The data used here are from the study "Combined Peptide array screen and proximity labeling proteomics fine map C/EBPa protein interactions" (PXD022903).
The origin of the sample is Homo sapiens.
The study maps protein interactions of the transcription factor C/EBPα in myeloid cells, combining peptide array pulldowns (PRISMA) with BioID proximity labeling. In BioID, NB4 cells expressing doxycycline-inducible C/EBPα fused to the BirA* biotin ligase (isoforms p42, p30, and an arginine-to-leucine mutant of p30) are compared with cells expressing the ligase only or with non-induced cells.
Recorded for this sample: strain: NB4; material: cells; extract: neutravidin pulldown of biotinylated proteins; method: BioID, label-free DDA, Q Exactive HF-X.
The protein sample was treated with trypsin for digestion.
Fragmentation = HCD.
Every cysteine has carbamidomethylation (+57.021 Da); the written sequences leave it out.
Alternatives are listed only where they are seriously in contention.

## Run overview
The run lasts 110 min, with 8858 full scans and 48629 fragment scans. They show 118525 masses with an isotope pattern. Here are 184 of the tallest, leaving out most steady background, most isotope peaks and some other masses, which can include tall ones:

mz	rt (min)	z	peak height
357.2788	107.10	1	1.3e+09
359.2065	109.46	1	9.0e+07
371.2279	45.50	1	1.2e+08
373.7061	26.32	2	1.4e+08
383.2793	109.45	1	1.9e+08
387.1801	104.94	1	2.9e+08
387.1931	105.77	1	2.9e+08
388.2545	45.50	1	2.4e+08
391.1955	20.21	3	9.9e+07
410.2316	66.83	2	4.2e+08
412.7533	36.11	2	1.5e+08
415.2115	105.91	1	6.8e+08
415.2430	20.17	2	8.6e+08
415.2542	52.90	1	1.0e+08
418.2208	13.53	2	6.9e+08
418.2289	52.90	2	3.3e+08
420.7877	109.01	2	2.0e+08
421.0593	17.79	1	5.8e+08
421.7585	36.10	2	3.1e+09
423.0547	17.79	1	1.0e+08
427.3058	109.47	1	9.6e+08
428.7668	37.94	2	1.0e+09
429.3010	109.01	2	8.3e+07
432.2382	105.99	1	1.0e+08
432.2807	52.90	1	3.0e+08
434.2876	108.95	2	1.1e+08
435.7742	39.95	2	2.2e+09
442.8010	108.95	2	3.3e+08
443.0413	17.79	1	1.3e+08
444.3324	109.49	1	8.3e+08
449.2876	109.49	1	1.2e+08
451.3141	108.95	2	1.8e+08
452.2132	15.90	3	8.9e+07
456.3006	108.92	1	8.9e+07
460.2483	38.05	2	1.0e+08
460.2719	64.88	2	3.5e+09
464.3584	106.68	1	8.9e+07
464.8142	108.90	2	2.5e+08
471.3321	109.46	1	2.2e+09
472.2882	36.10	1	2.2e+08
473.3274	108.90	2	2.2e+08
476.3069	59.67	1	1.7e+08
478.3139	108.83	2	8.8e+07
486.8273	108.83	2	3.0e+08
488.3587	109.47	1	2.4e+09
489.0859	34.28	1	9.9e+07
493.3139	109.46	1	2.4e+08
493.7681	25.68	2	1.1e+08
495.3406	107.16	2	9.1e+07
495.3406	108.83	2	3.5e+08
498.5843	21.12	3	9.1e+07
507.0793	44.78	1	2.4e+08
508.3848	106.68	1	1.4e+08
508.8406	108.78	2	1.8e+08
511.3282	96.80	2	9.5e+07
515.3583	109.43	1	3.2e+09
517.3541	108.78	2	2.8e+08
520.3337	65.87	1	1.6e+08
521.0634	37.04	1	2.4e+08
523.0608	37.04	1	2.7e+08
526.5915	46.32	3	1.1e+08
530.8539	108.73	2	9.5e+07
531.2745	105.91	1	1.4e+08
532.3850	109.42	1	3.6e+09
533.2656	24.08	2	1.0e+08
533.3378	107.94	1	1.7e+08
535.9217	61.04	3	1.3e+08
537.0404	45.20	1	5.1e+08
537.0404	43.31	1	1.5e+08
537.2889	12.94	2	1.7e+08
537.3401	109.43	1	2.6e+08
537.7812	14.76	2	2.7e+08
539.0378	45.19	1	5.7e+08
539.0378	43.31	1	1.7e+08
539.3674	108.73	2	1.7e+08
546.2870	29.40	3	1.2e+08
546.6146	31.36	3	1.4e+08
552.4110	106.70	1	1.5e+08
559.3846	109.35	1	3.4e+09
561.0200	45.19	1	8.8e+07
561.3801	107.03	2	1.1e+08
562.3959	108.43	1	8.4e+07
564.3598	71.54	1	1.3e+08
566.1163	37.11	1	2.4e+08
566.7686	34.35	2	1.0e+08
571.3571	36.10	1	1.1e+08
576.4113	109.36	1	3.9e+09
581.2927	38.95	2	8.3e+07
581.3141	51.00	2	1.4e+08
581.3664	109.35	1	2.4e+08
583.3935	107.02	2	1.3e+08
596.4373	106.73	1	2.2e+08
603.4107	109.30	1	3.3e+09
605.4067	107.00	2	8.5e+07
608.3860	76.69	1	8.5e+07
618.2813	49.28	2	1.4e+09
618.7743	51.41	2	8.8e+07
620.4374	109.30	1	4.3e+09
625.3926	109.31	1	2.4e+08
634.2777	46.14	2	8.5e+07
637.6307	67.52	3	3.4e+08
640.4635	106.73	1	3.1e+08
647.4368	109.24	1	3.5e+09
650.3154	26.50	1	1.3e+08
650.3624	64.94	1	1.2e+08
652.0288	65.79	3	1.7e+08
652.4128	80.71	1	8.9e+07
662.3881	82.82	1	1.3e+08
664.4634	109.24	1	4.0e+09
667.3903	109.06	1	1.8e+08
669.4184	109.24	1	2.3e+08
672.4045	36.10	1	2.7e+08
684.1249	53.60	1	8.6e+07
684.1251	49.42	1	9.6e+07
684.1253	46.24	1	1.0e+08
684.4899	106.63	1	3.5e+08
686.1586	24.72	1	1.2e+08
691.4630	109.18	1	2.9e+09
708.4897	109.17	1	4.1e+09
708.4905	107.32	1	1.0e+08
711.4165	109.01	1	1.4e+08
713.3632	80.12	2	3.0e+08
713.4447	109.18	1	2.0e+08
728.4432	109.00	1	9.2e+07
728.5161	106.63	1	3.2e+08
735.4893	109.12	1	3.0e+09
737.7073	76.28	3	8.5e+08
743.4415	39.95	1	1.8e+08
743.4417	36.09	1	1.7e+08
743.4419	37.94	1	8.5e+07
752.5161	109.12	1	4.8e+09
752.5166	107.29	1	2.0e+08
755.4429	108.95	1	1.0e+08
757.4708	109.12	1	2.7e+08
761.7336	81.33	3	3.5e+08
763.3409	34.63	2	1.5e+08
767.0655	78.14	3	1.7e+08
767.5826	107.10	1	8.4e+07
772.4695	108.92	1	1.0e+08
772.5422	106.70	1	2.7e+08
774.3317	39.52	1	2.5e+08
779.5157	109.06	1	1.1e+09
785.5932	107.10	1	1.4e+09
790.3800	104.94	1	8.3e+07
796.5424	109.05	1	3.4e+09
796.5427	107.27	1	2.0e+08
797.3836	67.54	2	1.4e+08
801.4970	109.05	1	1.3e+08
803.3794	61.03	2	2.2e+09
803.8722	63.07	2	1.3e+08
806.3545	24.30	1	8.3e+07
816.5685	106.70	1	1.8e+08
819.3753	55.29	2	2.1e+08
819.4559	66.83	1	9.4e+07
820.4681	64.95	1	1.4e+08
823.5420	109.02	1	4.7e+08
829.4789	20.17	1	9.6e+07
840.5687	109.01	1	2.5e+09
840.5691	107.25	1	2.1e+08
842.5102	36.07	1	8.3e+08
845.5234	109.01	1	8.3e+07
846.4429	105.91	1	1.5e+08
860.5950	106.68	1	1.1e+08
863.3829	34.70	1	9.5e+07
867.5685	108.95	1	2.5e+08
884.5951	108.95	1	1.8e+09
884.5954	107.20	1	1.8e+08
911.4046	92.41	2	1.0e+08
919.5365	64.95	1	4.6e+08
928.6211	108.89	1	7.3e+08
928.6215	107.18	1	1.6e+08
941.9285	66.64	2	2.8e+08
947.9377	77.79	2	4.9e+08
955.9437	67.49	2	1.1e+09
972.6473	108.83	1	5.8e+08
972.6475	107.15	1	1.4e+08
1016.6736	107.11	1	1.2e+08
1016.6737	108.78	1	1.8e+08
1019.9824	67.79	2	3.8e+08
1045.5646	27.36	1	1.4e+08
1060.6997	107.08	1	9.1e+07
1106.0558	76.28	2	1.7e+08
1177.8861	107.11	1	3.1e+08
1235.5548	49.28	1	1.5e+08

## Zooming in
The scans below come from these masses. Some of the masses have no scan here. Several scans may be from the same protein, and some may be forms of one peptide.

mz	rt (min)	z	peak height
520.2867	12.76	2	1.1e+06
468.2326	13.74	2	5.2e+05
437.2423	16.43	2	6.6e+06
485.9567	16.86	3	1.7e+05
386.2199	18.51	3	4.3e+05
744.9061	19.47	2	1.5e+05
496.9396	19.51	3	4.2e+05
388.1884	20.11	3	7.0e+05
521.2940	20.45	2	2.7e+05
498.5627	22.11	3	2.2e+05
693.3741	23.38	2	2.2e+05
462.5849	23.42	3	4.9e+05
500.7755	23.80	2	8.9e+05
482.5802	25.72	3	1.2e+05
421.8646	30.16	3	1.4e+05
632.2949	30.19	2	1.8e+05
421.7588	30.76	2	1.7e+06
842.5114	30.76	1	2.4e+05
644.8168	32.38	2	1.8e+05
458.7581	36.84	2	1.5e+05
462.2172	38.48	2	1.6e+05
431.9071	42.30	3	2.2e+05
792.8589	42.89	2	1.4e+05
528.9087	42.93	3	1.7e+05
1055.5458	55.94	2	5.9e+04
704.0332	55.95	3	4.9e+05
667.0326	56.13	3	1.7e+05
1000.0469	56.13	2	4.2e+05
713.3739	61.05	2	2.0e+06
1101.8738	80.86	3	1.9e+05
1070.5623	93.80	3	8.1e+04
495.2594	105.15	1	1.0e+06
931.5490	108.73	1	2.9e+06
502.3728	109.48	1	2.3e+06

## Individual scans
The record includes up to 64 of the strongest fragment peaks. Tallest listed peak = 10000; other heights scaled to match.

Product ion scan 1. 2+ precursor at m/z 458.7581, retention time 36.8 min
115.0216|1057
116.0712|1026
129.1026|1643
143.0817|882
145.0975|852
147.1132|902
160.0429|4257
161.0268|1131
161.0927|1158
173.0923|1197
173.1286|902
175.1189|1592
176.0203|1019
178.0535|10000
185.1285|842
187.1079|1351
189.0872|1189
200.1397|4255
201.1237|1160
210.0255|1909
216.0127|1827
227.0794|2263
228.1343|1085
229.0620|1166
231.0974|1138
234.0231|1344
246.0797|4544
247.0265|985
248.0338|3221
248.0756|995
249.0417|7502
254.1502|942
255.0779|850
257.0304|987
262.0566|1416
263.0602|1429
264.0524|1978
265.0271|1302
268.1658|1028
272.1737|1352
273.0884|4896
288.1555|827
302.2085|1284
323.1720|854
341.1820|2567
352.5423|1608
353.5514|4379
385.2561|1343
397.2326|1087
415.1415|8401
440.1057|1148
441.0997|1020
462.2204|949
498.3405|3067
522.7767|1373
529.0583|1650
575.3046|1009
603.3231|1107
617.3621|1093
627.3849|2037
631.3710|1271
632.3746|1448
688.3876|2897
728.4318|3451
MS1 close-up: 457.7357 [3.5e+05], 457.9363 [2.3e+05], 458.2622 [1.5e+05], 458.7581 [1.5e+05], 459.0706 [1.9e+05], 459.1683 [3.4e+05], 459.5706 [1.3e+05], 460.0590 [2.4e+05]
Fragment assignments:
161.0927,a2
175.1189,y1
189.0872,b2
272.1737,y2
385.2561,y3
498.3405,y4
627.3849,y5
728.4318,y6
Possible peptides:
- STTELLPR (very likely)

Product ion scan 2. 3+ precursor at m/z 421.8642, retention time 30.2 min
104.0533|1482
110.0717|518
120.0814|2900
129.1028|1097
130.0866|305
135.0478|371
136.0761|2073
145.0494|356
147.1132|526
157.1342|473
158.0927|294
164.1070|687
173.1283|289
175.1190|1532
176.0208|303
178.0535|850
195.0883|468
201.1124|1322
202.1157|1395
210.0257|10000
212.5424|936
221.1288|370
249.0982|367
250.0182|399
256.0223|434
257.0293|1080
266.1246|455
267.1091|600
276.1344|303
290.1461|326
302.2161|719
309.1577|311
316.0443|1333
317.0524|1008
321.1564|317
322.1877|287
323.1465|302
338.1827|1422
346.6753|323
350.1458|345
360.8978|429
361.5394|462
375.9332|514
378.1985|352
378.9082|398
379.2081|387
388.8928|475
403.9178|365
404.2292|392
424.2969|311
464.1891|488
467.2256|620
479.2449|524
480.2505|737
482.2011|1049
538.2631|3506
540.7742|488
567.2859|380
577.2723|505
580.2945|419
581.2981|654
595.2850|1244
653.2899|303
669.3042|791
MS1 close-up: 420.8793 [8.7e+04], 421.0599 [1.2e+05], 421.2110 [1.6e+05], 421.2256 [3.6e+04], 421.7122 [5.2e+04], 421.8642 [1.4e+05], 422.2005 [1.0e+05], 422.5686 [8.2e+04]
Fragment assignments:
104.0533,imm. M
110.0717,imm. H
136.0761,imm. Y
158.0927,y1-NH3
175.1190,y1
249.0982,b2-H2O
267.1091,b2
321.1564,y2-NH3
338.1827,y2
350.1458,b3-H2O
464.1891,b4-H2O
467.2256,y3
482.2011,b4
538.2631,y4
567.2859,a5
577.2723,b5-H2O
595.2850,b5
669.3042,y5
Possible peptides:
- EHTNLMAEYR (near certain)

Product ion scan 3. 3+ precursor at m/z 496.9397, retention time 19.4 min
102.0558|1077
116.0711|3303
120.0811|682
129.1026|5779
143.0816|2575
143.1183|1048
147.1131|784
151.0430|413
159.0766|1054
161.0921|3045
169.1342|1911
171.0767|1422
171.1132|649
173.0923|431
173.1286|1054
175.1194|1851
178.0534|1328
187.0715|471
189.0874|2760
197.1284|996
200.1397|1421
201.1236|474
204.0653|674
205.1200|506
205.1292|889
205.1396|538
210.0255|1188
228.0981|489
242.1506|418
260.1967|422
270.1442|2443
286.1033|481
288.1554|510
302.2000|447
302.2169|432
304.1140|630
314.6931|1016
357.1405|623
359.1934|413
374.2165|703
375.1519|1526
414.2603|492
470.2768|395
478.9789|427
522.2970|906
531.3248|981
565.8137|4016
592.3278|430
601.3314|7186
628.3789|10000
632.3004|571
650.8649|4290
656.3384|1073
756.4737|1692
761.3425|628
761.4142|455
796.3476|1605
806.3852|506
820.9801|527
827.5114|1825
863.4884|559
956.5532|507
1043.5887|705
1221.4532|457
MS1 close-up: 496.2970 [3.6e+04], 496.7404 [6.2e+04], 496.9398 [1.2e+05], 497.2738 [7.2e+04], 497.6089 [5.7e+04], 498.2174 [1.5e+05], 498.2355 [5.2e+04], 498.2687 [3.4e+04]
Fragment assignments:
102.0558,imm. E
143.0816,internal AA
143.1183,internal VA-CO
159.0766,internal AS
161.0921,a2
171.0767,b2-H2O
171.1132,internal VA
173.0923,internal AT
173.1286,internal TV-CO
175.1194,y1
189.0874,b2
200.1397,internal AK
201.1236,internal TV
270.1442,b3-H2O
286.1033,internal SSE-H2O
288.1554,b3
304.1140,internal SSE
314.6931,y6++
359.1934,b4
375.1519,internal ASSE
414.2603,y8++
522.2970,y10++
531.3248,y5
565.8137,y11++
592.3278,y12-H2O++
601.3314,y12++
628.3789,y6
650.8649,y13++
756.4737,y7
827.5114,y8
956.5532,y9
1043.5887,y10
Possible peptides:
- STVASSEAKPAATIR (near certain)
Probably mixed in: RQLEEAEEEAQR (3+, m/z 496.58): y3 374.2165, y5 632.3004, b5 656.3384, y6 761.3425

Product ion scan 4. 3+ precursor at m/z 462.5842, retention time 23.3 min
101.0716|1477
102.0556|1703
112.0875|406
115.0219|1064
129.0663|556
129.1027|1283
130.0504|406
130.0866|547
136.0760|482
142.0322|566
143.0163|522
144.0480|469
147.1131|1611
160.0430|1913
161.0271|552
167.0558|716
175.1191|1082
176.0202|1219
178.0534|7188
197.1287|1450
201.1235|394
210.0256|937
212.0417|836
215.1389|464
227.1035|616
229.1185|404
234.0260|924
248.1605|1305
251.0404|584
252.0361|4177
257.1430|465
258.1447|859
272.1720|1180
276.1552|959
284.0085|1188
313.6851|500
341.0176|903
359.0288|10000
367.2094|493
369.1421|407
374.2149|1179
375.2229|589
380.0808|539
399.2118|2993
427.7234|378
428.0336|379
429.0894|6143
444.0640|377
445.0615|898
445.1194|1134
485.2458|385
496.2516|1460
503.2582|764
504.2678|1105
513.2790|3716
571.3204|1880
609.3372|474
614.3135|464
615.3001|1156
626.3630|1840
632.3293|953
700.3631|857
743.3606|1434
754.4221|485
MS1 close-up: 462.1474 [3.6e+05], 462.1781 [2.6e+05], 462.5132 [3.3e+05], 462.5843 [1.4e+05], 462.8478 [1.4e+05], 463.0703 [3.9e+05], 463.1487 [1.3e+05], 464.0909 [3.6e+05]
Fragment assignments:
101.0716,a1
102.0556,imm. E
112.0875,imm. R-NH3
129.1027,y1-H2O
130.0866,y1-NH3
147.1131,y1
257.1430,b4++
258.1447,y2-H2O
276.1552,y2
313.6851,b5++
367.2094,b3-NH3
375.2229,y3
496.2516,b4-NH3
504.2678,y4
513.2790,b4
609.3372,b5-NH3
614.3135,y5-H2O
615.3001,y5-NH3
626.3630,b5
632.3293,y5
743.3606,y6-NH3
754.4221,b6
Possible peptides:
- QRVELQQEVEK (near certain)

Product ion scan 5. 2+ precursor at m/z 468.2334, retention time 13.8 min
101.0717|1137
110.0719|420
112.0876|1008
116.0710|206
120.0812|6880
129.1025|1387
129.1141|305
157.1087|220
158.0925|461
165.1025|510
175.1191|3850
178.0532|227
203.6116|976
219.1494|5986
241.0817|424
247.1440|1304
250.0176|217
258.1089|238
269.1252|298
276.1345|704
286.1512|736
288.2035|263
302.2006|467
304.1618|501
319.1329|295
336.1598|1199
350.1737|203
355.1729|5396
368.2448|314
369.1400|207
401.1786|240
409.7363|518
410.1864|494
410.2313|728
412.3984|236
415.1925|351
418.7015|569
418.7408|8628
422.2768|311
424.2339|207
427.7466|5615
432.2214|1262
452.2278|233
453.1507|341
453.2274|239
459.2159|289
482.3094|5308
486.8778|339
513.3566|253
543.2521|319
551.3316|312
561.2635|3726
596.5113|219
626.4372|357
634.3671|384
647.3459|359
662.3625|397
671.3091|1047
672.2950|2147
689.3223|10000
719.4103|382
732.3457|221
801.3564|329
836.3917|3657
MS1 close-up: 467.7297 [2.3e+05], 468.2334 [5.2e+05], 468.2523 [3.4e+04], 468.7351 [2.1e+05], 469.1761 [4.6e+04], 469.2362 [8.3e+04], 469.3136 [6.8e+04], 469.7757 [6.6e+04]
Fragment assignments:
101.0717,imm. Q
112.0876,imm. R-NH3
120.0812,imm. F
129.1141,imm. R
157.1087,y1-H2O
158.0925,y1-NH3
175.1191,y1
219.1494,a2
247.1440,b2
258.1089,internal QE
276.1345,internal FQ
286.1512,y2-H2O
304.1618,y2
336.1598,y5-H2O++
410.1864,y6-NH3++
415.1925,y3-NH3
418.7015,y6++
432.2214,y3
543.2521,y4-H2O
561.2635,y4
671.3091,y5-H2O
672.2950,y5-NH3
689.3223,y5
836.3917,y6
Possible peptides:
- VFQEQER (near certain)

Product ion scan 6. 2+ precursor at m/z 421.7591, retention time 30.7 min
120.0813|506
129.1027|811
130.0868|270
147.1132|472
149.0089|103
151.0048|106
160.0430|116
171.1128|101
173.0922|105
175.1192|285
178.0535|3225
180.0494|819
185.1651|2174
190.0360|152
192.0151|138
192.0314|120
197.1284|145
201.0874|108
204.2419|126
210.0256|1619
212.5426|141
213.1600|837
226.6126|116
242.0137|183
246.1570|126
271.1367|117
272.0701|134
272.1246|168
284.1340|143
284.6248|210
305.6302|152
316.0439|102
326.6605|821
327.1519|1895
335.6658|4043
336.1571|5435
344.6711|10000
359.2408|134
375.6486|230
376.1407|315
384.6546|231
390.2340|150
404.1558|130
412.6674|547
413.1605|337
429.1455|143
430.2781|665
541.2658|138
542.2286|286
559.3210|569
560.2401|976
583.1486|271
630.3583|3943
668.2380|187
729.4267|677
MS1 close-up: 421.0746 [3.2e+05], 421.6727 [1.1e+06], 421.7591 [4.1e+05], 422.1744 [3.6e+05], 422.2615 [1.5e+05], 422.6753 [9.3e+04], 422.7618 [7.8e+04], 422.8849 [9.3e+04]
Fragment assignments:
175.1192,y1
185.1651,a2
213.1600,b2
246.1570,y2
272.1246,internal AEA
359.2408,y3
430.2781,y4
559.3210,y5
630.3583,y6
729.4267,y7
Possible peptides:
- IVAEAIAR (near certain)

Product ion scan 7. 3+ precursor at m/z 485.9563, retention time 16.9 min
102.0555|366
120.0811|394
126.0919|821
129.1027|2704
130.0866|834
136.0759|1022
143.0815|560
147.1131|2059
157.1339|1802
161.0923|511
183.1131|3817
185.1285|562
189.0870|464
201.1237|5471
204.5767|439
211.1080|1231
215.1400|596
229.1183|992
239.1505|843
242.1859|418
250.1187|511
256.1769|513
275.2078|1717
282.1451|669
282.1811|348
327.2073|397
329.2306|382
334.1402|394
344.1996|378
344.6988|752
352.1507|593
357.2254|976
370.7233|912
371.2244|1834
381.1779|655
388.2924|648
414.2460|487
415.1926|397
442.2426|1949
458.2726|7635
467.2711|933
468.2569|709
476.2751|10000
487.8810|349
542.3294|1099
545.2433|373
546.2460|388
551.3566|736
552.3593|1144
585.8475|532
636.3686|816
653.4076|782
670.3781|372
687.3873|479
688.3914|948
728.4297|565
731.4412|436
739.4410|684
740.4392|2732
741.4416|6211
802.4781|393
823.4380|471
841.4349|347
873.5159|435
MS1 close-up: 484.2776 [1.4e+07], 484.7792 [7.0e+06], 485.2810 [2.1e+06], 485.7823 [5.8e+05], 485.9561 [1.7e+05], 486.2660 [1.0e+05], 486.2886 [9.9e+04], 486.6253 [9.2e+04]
Fragment assignments:
129.1027,y1-H2O
130.0866,y1-NH3
147.1131,y1
157.1339,a2
185.1285,b2
275.2078,y2
542.3294,y11++
585.8475,y12++
636.3686,y13++
728.4297,precursor++
731.4412,y7
802.4781,y8
873.5159,y9
Possible peptides:
- AITSPLAAGSKPSKK (very likely)

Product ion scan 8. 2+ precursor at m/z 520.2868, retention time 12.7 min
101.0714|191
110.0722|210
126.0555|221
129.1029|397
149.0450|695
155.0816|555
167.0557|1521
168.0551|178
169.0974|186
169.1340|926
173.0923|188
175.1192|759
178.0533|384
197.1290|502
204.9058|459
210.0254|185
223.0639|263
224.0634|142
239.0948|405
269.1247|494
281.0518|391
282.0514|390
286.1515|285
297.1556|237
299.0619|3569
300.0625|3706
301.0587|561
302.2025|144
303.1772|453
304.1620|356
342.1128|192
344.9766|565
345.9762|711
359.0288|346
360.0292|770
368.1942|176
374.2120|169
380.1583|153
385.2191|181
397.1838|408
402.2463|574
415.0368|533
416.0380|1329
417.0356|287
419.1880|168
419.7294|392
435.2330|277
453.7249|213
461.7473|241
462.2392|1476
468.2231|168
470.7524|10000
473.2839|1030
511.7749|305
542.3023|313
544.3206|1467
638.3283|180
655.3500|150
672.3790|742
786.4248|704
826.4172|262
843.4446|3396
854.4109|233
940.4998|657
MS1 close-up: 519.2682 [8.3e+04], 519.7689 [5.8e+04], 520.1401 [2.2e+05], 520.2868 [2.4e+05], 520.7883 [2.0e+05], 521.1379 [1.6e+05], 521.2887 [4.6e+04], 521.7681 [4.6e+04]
Fragment assignments:
101.0714,imm. Q
155.0816,internal PG
169.1340,a2
175.1192,y1
197.1290,b2
269.1247,internal PGN
286.1515,y2-NH3
303.1772,y2
368.1942,b4
385.2191,y3-NH3
397.1838,internal PGNQ
402.2463,y3
462.2392,y9-NH3++
468.2231,internal PGNQA
470.7524,y9++
473.2839,y4
511.7749,precursor-NH3++
544.3206,y5
638.3283,b7
655.3500,y6-NH3
672.3790,y6
786.4248,y7
826.4172,y8-NH3
843.4446,y8
940.4998,y9
Possible peptides:
- VPGNQAAVQR (near certain)

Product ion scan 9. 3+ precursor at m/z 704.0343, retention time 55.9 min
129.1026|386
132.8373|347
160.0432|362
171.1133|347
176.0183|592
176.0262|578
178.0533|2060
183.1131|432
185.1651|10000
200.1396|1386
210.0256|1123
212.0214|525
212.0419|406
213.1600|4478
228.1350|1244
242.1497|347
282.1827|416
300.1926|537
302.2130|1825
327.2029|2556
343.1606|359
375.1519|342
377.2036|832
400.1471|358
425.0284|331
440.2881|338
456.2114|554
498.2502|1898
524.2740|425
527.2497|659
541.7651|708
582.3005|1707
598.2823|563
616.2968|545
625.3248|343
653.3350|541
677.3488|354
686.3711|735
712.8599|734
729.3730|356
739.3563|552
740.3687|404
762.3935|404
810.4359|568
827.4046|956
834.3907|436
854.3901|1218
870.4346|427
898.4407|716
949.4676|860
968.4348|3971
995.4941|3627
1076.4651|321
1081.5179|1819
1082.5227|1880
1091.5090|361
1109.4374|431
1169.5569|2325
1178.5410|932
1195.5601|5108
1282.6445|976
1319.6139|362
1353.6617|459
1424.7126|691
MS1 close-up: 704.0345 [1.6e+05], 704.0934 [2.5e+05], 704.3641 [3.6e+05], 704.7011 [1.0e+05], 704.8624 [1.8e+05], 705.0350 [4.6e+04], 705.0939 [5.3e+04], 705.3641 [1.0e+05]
Fragment assignments:
129.1026,y1-H2O
171.1133,internal VA
185.1651,a2
213.1600,b2
242.1497,internal VAA
282.1827,b3-H2O
300.1926,b3
343.1606,internal SSPA
375.1519,internal SASE
498.2502,y11++
541.7651,y12++
582.3005,y6
653.3350,y7
677.3488,y15++
686.3711,b7
712.8599,y16++
740.3687,y8
762.3935,y17++
810.4359,b9-H2O
827.4046,y9
870.4346,y19++
898.4407,y10
949.4676,y21++
995.4941,y11
1082.5227,y12
1169.5569,y13
1282.6445,y14
1424.7126,y16
Possible peptides:
- VLSASEVAALSSPASSAPHSGGK (near certain)
Probably mixed in: VINLNDNTFTEK (2+, m/z 704.36): b3 327.2029, y3 377.2036, b4 440.2881, y4 524.2740, y5 625.3248, y7 854.3901, y8 968.4348, y9 1081.5179, y10 1195.5601

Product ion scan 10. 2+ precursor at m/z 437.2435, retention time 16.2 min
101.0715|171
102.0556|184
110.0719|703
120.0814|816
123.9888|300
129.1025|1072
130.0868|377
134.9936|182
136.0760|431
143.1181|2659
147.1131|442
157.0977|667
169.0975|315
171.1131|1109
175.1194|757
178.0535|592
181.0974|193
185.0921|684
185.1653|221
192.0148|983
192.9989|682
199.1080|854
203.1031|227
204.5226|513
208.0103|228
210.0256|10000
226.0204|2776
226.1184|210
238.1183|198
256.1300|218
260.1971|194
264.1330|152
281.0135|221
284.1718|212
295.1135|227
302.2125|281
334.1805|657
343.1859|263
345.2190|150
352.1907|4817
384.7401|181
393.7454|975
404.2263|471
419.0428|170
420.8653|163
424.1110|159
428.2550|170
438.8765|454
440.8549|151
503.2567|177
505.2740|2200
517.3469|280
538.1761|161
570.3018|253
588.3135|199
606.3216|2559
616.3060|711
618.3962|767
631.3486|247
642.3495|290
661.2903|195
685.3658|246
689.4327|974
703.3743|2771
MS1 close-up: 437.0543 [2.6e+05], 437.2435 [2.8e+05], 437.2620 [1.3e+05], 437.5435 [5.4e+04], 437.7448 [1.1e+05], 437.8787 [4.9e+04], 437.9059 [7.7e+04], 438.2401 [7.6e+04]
Fragment assignments:
101.0715,imm. Q
143.1181,a2
171.1131,b2
175.1194,y1
343.1859,y6-H2O++
352.1907,y6++
404.2263,y3
505.2740,y4
588.3135,y5-H2O
606.3216,y5
685.3658,y6-H2O
703.3743,y6
Possible peptides:
- GLPTTTQR (near certain)

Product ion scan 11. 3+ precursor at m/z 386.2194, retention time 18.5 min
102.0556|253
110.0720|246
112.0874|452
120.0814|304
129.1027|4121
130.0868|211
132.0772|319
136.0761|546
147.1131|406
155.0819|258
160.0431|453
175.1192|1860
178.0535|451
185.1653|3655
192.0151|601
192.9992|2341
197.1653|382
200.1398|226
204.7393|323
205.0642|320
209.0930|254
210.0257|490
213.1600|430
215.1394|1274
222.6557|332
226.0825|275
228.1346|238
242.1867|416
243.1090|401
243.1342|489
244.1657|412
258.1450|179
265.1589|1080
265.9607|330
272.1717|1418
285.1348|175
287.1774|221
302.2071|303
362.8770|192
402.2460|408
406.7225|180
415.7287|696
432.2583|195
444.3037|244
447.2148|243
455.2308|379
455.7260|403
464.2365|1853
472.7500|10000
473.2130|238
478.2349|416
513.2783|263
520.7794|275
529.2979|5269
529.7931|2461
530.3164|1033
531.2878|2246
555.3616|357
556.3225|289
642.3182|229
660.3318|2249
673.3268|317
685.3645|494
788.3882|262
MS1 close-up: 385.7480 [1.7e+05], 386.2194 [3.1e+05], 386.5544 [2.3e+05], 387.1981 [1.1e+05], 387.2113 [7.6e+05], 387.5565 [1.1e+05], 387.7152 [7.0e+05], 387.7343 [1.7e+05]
Fragment assignments:
102.0556,imm. E
112.0874,imm. R-NH3
175.1192,y1
185.1653,a2
200.1398,internal IN-CO
213.1600,b2
215.1394,internal EL-CO
222.6557,y3++
228.1346,internal IN
243.1090,internal NQ
243.1342,internal EL
287.1774,y4++
406.7225,y6-H2O++
415.7287,y6++
444.3037,y3
464.2365,y7-NH3++
472.7500,y7++
520.7794,y8-NH3++
556.3225,y4-NH3
685.3645,y5-NH3
Possible peptides:
- VINQEELRR (near certain)

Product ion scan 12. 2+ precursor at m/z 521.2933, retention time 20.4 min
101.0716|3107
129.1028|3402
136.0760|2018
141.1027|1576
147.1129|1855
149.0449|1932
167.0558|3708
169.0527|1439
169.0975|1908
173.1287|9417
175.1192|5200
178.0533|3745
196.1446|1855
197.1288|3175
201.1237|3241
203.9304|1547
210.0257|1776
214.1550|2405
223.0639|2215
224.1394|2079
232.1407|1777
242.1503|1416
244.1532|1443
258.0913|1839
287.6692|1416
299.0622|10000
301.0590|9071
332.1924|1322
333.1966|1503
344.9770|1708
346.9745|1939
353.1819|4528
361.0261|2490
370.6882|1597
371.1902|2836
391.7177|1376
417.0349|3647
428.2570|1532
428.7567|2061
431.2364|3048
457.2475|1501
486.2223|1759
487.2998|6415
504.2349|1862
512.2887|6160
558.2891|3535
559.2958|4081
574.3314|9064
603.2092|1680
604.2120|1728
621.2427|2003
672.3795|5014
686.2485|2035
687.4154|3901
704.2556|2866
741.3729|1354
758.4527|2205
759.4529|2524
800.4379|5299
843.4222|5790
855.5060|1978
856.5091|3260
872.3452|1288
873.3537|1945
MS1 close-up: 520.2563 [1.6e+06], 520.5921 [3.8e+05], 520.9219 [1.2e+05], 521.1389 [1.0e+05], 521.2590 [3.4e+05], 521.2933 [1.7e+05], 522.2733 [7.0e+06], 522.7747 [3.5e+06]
Fragment assignments:
101.0716,a1
175.1192,y1
214.1550,a2
224.1394,b2-H2O
242.1503,b2
353.1819,b3-NH3
431.2364,y3
512.2887,precursor-H2O++
559.2958,y4
672.3795,y5
800.4379,y6
Possible peptides:
- QLQLQQQR (near certain)

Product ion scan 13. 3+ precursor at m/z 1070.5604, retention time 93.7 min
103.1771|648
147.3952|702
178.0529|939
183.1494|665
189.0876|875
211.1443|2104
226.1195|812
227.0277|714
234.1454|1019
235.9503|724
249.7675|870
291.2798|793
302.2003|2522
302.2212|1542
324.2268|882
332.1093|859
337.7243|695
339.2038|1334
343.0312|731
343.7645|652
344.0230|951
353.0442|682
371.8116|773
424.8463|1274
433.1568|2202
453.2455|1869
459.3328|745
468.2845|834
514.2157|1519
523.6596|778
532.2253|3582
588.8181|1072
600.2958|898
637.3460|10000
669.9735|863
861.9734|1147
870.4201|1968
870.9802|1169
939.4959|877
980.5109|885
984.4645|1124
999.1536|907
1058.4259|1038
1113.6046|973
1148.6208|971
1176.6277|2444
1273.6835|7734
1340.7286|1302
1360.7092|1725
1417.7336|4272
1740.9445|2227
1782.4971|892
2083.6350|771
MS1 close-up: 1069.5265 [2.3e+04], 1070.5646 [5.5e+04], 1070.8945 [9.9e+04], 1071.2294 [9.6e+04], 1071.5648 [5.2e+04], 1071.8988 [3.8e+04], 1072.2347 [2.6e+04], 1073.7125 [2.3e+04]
Fragment assignments:
183.1494,internal LP-CO
189.0876,b2
211.1443,internal LP
226.1195,internal PQ
234.1454,y2
324.2268,internal LPL
332.1093,internal SED
339.2038,internal PQI
433.1568,b4
453.2455,internal PQIN
468.2845,internal PLIGS
514.2157,b5-H2O
532.2253,b5
588.8181,y11++
600.2958,internal PVTSSQ
637.3460,y12++
861.9734,y17-H2O++
870.4201,b8
870.9802,y17++
980.5109,y9
984.4645,b9
1113.6046,y22++
1176.6277,y11
1273.6835,y12
1360.7092,y13
1417.7336,y14
1740.9445,y17
Possible peptides:
- TSEDVPQINPSTSLPLIGSPPVTSSQVMLSK (very likely)

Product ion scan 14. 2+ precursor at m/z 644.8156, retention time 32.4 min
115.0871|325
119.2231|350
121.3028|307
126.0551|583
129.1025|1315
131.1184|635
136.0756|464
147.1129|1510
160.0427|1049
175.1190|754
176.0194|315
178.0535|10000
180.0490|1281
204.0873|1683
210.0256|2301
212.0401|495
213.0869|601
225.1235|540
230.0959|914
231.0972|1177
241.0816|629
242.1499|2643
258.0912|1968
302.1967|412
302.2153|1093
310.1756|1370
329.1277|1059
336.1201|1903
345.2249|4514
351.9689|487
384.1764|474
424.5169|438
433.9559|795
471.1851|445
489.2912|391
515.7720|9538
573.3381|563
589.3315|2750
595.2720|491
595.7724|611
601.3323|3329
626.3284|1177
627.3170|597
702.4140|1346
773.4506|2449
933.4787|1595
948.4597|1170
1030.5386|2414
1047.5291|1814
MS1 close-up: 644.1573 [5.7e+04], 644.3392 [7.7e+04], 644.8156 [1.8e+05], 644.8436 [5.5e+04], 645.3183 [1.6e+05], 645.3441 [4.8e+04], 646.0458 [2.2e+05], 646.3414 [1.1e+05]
Fragment assignments:
129.1025,y1-H2O
147.1129,y1
231.0972,a2
241.0816,b2-H2O
242.1499,internal ALG
329.1277,internal PCA
515.7720,y10++
589.3315,y6
702.4140,y7
773.4506,y8
933.4787,y9
1030.5386,y10
Possible peptides:
- EEPCALGAQSVK (near certain)

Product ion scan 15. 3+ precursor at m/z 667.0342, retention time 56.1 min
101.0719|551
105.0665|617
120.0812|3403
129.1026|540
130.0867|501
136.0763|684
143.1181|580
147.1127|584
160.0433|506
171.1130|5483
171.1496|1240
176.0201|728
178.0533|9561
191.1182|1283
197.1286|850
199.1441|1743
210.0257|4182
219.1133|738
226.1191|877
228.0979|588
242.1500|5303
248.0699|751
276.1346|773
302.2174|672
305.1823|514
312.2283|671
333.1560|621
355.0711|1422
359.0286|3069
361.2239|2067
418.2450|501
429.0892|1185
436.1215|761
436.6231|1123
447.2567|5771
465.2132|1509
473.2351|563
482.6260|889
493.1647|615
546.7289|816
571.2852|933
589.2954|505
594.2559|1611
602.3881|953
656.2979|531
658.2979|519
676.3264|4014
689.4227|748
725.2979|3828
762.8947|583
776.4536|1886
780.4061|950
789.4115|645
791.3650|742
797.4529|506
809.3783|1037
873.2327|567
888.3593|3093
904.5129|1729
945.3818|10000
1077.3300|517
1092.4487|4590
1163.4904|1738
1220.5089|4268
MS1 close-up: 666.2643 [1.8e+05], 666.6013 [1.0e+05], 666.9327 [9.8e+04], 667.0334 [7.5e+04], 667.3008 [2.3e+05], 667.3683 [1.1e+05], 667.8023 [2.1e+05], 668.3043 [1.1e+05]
Fragment assignments:
101.0719,imm. Q
129.1026,y1-H2O
130.0867,y1-NH3
147.1127,y1
171.1496,a2
199.1441,b2
312.2283,b3
602.3881,y6
689.4227,y7
776.4536,y8
780.4061,y17++
904.5129,y10
Possible peptides:
- VVLQPQAGSSQGASSGLSVVK (very likely)
Probably mixed in: IGAFGYMECSAK (2+, m/z 667.30): b2 171.1130, b3 242.1500, y3 305.1823, y4 465.2132, y5 594.2559, y6 725.2979, y7 888.3593, y8 945.3818, y9 1092.4487, y10 1163.4904, y11 1220.5089

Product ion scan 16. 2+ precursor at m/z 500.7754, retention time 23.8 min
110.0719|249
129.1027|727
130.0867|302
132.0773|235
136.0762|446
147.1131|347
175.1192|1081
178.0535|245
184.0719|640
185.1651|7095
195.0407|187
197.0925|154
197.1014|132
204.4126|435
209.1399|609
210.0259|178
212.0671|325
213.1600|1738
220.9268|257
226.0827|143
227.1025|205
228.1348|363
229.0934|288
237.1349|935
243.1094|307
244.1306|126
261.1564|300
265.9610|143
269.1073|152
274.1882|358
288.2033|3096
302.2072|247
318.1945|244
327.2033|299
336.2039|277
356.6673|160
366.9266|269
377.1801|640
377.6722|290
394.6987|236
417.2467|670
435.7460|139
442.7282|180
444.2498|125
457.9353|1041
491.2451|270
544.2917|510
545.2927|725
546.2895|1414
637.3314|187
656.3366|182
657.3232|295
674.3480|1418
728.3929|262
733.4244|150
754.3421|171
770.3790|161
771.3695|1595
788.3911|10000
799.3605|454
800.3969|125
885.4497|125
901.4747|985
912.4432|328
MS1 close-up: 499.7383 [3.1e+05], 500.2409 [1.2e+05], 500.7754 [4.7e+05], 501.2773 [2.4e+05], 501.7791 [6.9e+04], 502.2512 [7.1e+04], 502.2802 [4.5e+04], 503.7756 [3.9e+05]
Against scan 11, this peptide measures about 156.10 Da lighter. Shared peaks include that scan's b2 and y1. Moved by the same mass, divided by the ion's charge: scan 11's y3 to 288.2033 (y2 here), y7++ to 394.6987 (y6++ here).
Fragment assignments:
175.1192,y1
185.1651,a2
213.1600,b2
228.1348,internal IN
243.1094,internal NQ
288.2033,y2
327.2033,b3
394.6987,y6++
417.2467,y3
442.7282,y7-NH3++
546.2895,y4
656.3366,y5-H2O
657.3232,y5-NH3
674.3480,y5
770.3790,y6-H2O
771.3695,y6-NH3
788.3911,y6
901.4747,y7
Possible peptides:
- VINQEELR (near certain)

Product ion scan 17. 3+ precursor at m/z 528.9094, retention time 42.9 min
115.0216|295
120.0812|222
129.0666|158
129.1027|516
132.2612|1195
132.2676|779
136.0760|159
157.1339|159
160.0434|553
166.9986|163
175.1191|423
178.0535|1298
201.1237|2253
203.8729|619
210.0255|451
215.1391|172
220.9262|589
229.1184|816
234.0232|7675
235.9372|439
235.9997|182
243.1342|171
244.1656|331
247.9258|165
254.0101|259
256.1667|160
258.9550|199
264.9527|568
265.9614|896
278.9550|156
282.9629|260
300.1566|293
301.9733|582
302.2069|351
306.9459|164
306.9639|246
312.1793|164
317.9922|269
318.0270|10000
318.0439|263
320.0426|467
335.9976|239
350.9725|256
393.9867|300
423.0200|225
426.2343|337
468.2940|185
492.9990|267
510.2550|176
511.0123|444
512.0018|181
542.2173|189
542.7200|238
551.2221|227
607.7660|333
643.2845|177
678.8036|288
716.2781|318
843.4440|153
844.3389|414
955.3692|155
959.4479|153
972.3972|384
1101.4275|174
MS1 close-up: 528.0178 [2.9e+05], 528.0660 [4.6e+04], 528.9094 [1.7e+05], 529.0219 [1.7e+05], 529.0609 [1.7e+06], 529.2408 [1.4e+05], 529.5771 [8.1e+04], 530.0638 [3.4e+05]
Fragment assignments:
175.1191,y1
201.1237,a2
229.1184,b2
300.1566,b3
312.1793,y2
542.2173,y8-H2O++
542.7200,y8-H2O++ isotope
551.2221,y8++
607.7660,y9++
643.2845,y10++
678.8036,y11++
716.2781,y5
844.3389,y6
955.3692,y7-NH3
972.3972,y7
Possible peptides:
- DLAALEQQCDEHR (near certain)

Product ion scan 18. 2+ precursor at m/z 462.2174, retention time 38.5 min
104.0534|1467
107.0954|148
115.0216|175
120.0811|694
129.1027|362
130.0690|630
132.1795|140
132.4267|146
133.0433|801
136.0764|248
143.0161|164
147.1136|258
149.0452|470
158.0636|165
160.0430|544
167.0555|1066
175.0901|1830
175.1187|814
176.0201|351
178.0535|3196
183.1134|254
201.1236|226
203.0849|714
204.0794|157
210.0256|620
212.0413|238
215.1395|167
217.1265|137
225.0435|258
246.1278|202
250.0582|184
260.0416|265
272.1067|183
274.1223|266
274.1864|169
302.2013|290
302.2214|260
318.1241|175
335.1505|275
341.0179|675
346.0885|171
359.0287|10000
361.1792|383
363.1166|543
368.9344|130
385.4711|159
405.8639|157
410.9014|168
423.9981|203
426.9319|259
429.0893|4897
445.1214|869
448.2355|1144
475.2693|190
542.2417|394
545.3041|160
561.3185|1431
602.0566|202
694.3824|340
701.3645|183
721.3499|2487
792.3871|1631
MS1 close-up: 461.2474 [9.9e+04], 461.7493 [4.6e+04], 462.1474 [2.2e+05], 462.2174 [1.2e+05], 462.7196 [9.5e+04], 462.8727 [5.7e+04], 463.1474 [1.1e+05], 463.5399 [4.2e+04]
Fragment assignments:
104.0534,imm. M
133.0433,imm. C(cam)
175.0901,a2
175.1187,y1
203.0849,b2
318.1241,y2-NH3
335.1505,y2
361.1792,y5++
363.1166,b3
448.2355,y3
561.3185,y4
721.3499,y5
792.3871,y6
Possible peptides:
- MACLLCR (near certain)

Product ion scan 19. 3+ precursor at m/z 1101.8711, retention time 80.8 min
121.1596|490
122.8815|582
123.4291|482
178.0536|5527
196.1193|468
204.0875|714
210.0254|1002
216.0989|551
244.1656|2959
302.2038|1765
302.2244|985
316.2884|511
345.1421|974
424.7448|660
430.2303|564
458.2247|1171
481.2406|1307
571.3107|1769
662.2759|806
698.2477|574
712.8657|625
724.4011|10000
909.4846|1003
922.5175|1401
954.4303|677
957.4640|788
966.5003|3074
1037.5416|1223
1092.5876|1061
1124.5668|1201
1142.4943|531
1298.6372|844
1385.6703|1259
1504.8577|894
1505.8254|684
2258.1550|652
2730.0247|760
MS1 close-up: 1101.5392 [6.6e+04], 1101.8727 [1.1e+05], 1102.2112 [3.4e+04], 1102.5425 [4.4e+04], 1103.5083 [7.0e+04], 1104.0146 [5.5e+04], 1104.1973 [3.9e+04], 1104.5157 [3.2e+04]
Fragment assignments:
216.0989,b2
244.1656,y2
345.1421,b3
430.2303,a4
458.2247,b4
481.2406,internal PPQSA
571.3107,b5
724.4011,y7
909.4846,y9
957.4640,b9
966.5003,y10
1037.5416,y11
1124.5668,y12
1298.6372,y14
1385.6703,y15
Possible peptides:
- SQEILSQGNPFMGVSATAVSSSSAGGQPPQSAPK picked at isotope +1 (very likely)

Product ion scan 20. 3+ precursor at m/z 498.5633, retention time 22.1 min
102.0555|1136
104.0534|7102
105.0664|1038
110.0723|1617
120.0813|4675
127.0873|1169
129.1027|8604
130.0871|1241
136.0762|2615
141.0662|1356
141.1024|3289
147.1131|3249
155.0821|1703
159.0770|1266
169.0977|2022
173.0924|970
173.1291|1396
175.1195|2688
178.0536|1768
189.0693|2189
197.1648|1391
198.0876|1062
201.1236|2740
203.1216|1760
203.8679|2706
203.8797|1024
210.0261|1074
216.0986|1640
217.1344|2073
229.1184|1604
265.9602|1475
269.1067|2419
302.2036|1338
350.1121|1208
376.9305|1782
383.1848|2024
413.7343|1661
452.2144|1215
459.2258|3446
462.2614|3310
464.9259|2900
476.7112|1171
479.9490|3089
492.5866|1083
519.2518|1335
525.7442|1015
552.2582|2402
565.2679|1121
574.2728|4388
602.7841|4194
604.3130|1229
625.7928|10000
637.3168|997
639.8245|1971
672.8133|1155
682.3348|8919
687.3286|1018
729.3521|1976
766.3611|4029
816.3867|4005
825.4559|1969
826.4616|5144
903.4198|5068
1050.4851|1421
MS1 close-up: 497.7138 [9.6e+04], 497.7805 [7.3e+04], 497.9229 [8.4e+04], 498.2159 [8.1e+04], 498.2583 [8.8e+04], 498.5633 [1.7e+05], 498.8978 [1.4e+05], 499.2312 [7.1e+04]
Fragment assignments:
102.0555,imm. E
104.0534,imm. M
110.0723,imm. H
120.0813,imm. F
129.1027,y1-H2O
130.0871,y1-NH3
147.1131,y1
189.0693,b2
198.0876,internal GTG-H2O
216.0986,internal GTG
452.2144,y9++
525.7442,y10++
565.2679,y11-H2O++
574.2728,y11++
602.7841,y12++
672.8133,y14-H2O++
729.3521,y7
816.3867,y8
903.4198,y9
1050.4851,y10
Possible peptides:
- MGTGPFSSSGHTAEK (near certain)

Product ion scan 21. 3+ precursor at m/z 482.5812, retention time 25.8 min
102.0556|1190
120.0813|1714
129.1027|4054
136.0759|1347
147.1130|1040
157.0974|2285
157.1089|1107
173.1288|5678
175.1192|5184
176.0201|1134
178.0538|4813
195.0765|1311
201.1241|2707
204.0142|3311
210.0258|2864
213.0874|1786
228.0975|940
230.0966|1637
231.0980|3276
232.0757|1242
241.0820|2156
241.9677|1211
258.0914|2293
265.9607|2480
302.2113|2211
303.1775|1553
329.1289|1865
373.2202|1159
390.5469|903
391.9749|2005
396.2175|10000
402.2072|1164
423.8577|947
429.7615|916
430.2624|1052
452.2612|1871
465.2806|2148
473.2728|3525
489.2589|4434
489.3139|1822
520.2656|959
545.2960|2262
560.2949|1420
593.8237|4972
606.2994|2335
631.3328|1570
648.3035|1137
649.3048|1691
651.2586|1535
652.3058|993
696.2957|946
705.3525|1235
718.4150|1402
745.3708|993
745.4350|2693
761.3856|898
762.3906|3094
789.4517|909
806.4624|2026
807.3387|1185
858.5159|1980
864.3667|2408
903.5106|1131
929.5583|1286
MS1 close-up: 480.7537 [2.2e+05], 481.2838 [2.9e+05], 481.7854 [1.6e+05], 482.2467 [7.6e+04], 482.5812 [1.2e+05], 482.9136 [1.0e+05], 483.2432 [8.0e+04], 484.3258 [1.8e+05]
Fragment assignments:
102.0556,a1
157.1089,y1-H2O
175.1192,y1
231.0980,a2
241.0820,b2-H2O
329.1289,internal PCA
373.2202,y7++
396.2175,y11+++
429.7615,y8++
430.2624,y8++ isotope
465.2806,y9++
489.3139,y4
545.2960,y10++
593.8237,y11++
745.4350,y7
858.5159,y8
929.5583,y9
Possible peptides:
- EEPCALGAQSVKR picked at isotope +1 (near certain)

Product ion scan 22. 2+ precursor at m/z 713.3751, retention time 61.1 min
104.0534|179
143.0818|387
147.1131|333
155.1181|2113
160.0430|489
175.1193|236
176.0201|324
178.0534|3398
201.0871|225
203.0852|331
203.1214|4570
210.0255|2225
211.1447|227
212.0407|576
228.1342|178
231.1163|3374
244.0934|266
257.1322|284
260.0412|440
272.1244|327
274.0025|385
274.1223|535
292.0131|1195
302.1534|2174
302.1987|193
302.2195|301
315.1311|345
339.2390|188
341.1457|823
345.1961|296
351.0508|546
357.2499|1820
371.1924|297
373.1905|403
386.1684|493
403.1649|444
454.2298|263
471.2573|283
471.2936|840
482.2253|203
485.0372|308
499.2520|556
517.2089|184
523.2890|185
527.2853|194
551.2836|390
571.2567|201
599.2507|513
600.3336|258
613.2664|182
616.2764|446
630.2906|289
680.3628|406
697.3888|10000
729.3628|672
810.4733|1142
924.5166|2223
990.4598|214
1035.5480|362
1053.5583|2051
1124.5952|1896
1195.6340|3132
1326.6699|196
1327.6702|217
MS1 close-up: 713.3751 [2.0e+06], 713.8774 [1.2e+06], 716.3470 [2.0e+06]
Fragment assignments:
104.0534,imm. M
143.0818,internal AA
147.1131,y1
201.0871,internal AE
203.0852,internal MA
203.1214,a2
211.1447,internal IP
228.1342,internal NI
231.1163,b2
244.0934,internal EN
272.1244,internal AAE
274.1223,internal MAA
302.1534,b3
315.1311,internal AEN
339.2390,y3-H2O
341.1457,internal PEN
345.1961,a4
357.2499,y3
373.1905,b4
386.1684,internal AAEN
403.1649,internal MAAE
454.2298,internal ENIP
471.2936,y4
527.2853,y9++
551.2836,internal PENPL
599.2507,b6-NH3
600.3336,y5
616.2764,b6
680.3628,y6-NH3
697.3888,y6
729.3628,b7
810.4733,y7
924.5166,y8
1035.5480,y9-H2O
1053.5583,y9
1124.5952,y10
1195.6340,y11
1326.6699,y12
1327.6702,y12 isotope
Possible peptides:
- VMAAENIPENPLK (near certain)

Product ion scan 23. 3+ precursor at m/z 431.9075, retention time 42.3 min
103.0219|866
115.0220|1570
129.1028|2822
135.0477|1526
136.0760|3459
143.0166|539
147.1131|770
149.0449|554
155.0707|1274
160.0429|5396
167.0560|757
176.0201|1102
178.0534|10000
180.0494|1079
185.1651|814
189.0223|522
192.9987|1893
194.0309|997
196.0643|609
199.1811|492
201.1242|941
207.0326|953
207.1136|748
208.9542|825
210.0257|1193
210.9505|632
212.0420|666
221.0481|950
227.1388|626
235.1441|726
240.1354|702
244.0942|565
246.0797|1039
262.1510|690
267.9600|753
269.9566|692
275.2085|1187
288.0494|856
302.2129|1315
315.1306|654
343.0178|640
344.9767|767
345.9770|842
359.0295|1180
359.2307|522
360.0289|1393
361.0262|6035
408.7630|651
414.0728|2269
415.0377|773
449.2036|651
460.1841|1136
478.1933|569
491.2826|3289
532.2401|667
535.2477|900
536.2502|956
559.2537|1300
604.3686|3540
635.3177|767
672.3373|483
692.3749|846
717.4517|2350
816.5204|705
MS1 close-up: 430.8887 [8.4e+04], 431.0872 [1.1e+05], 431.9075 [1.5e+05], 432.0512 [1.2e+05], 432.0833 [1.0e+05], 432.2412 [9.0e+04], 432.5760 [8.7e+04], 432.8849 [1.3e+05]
Fragment assignments:
129.1028,y1-H2O
147.1131,y1
275.2085,y2
408.7630,y7++
460.1841,b4-H2O
478.1933,b4
604.3686,y5
672.3373,b6-H2O
816.5204,y7
Possible peptides:
- SNFELVSELKK (likely)
- SNFEVLSELKK (long shot)
The order of two neighbouring residues is in doubt.

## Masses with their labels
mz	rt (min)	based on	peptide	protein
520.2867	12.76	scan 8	VPGNQAAVQR	CHD8
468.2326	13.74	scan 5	VFQEQER	NFRKB
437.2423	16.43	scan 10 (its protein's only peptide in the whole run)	GLPTTTQR	PABPC4 (or a close relative) (rests on one peptide)
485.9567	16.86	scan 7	AITSPLAAGSKPSKK	HMGXB4
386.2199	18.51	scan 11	VINQEELRR	ZNF830
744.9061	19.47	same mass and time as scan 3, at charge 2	STVASSEAKPAATIR	NFRKB
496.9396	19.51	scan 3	STVASSEAKPAATIR	NFRKB
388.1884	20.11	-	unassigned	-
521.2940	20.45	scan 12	QLQLQQQR	KMT2D
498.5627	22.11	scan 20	MGTGPFSSSGHTAEK	KMT2D
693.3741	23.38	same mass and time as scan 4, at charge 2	QRVELQQEVEK	MAFK
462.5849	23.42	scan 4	QRVELQQEVEK	MAFK
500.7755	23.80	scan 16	VINQEELR	ZNF830
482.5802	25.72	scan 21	EEPCALGAQSVKR picked at isotope +1	KMT2D
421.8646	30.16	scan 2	EHTNLMAEYR	KMT2D
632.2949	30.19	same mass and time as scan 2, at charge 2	EHTNLMAEYR	KMT2D
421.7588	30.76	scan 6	IVAEAIAR	CHD8
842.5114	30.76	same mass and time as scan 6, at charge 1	IVAEAIAR	CHD8
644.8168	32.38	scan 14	EEPCALGAQSVK	KMT2D
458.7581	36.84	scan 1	STTELLPR	PRKD2
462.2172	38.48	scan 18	MACLLCR	RBM5
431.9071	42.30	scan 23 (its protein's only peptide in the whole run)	SNFELVSELKK (uncertain)	GCNT4, if the peptide is right (rests on one peptide)
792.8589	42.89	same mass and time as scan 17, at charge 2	DLAALEQQCDEHR	GMEB2
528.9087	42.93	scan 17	DLAALEQQCDEHR	GMEB2
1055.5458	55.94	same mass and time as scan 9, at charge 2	VLSASEVAALSSPASSAPHSGGK	CHD8
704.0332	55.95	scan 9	VLSASEVAALSSPASSAPHSGGK	CHD8
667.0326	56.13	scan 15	VVLQPQAGSSQGASSGLSVVK	CHD8
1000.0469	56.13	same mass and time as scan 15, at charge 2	VVLQPQAGSSQGASSGLSVVK	CHD8
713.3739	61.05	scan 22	VMAAENIPENPLK	STAT1
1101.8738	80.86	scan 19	SQEILSQGNPFMGVSATAVSSSSAGGQPPQSAPK picked at isotope +1	CHD8
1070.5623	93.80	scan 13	TSEDVPQINPSTSLPLIGSPPVTSSQVMLSK	ZNF280C
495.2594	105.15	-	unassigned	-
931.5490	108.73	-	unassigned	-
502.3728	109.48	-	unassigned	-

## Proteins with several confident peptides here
- Scans 2, 12, 14, 20 and 21: 5 peptides of Histone-lysine N-methyltransferase 2D (KMT2D, O14686). These scans cover residues 3168-3182, 3587-3596, 3720-3727 and 4421-4433 of its 5537 residues.
- Scans 3 and 5: 2 peptides of Nuclear factor related to kappa-B-binding protein (NFRKB, Q6P4R8). These scans cover residues 520-526 and 1075-1089 of its 1299 residues.
- Scans 6, 8, 9, 15 and 19: 5 peptides of Chromodomain-helicase-DNA-binding protein 8 (CHD8, Q9HCK8). These scans cover residues 125-158, 228-237, 400-443 and 464-471 of its 2581 residues.
- Scans 11 and 16: 2 peptides of Zinc finger protein 830 (ZNF830, Q96NB3). These scans cover residues 15-23 of its 372 residues.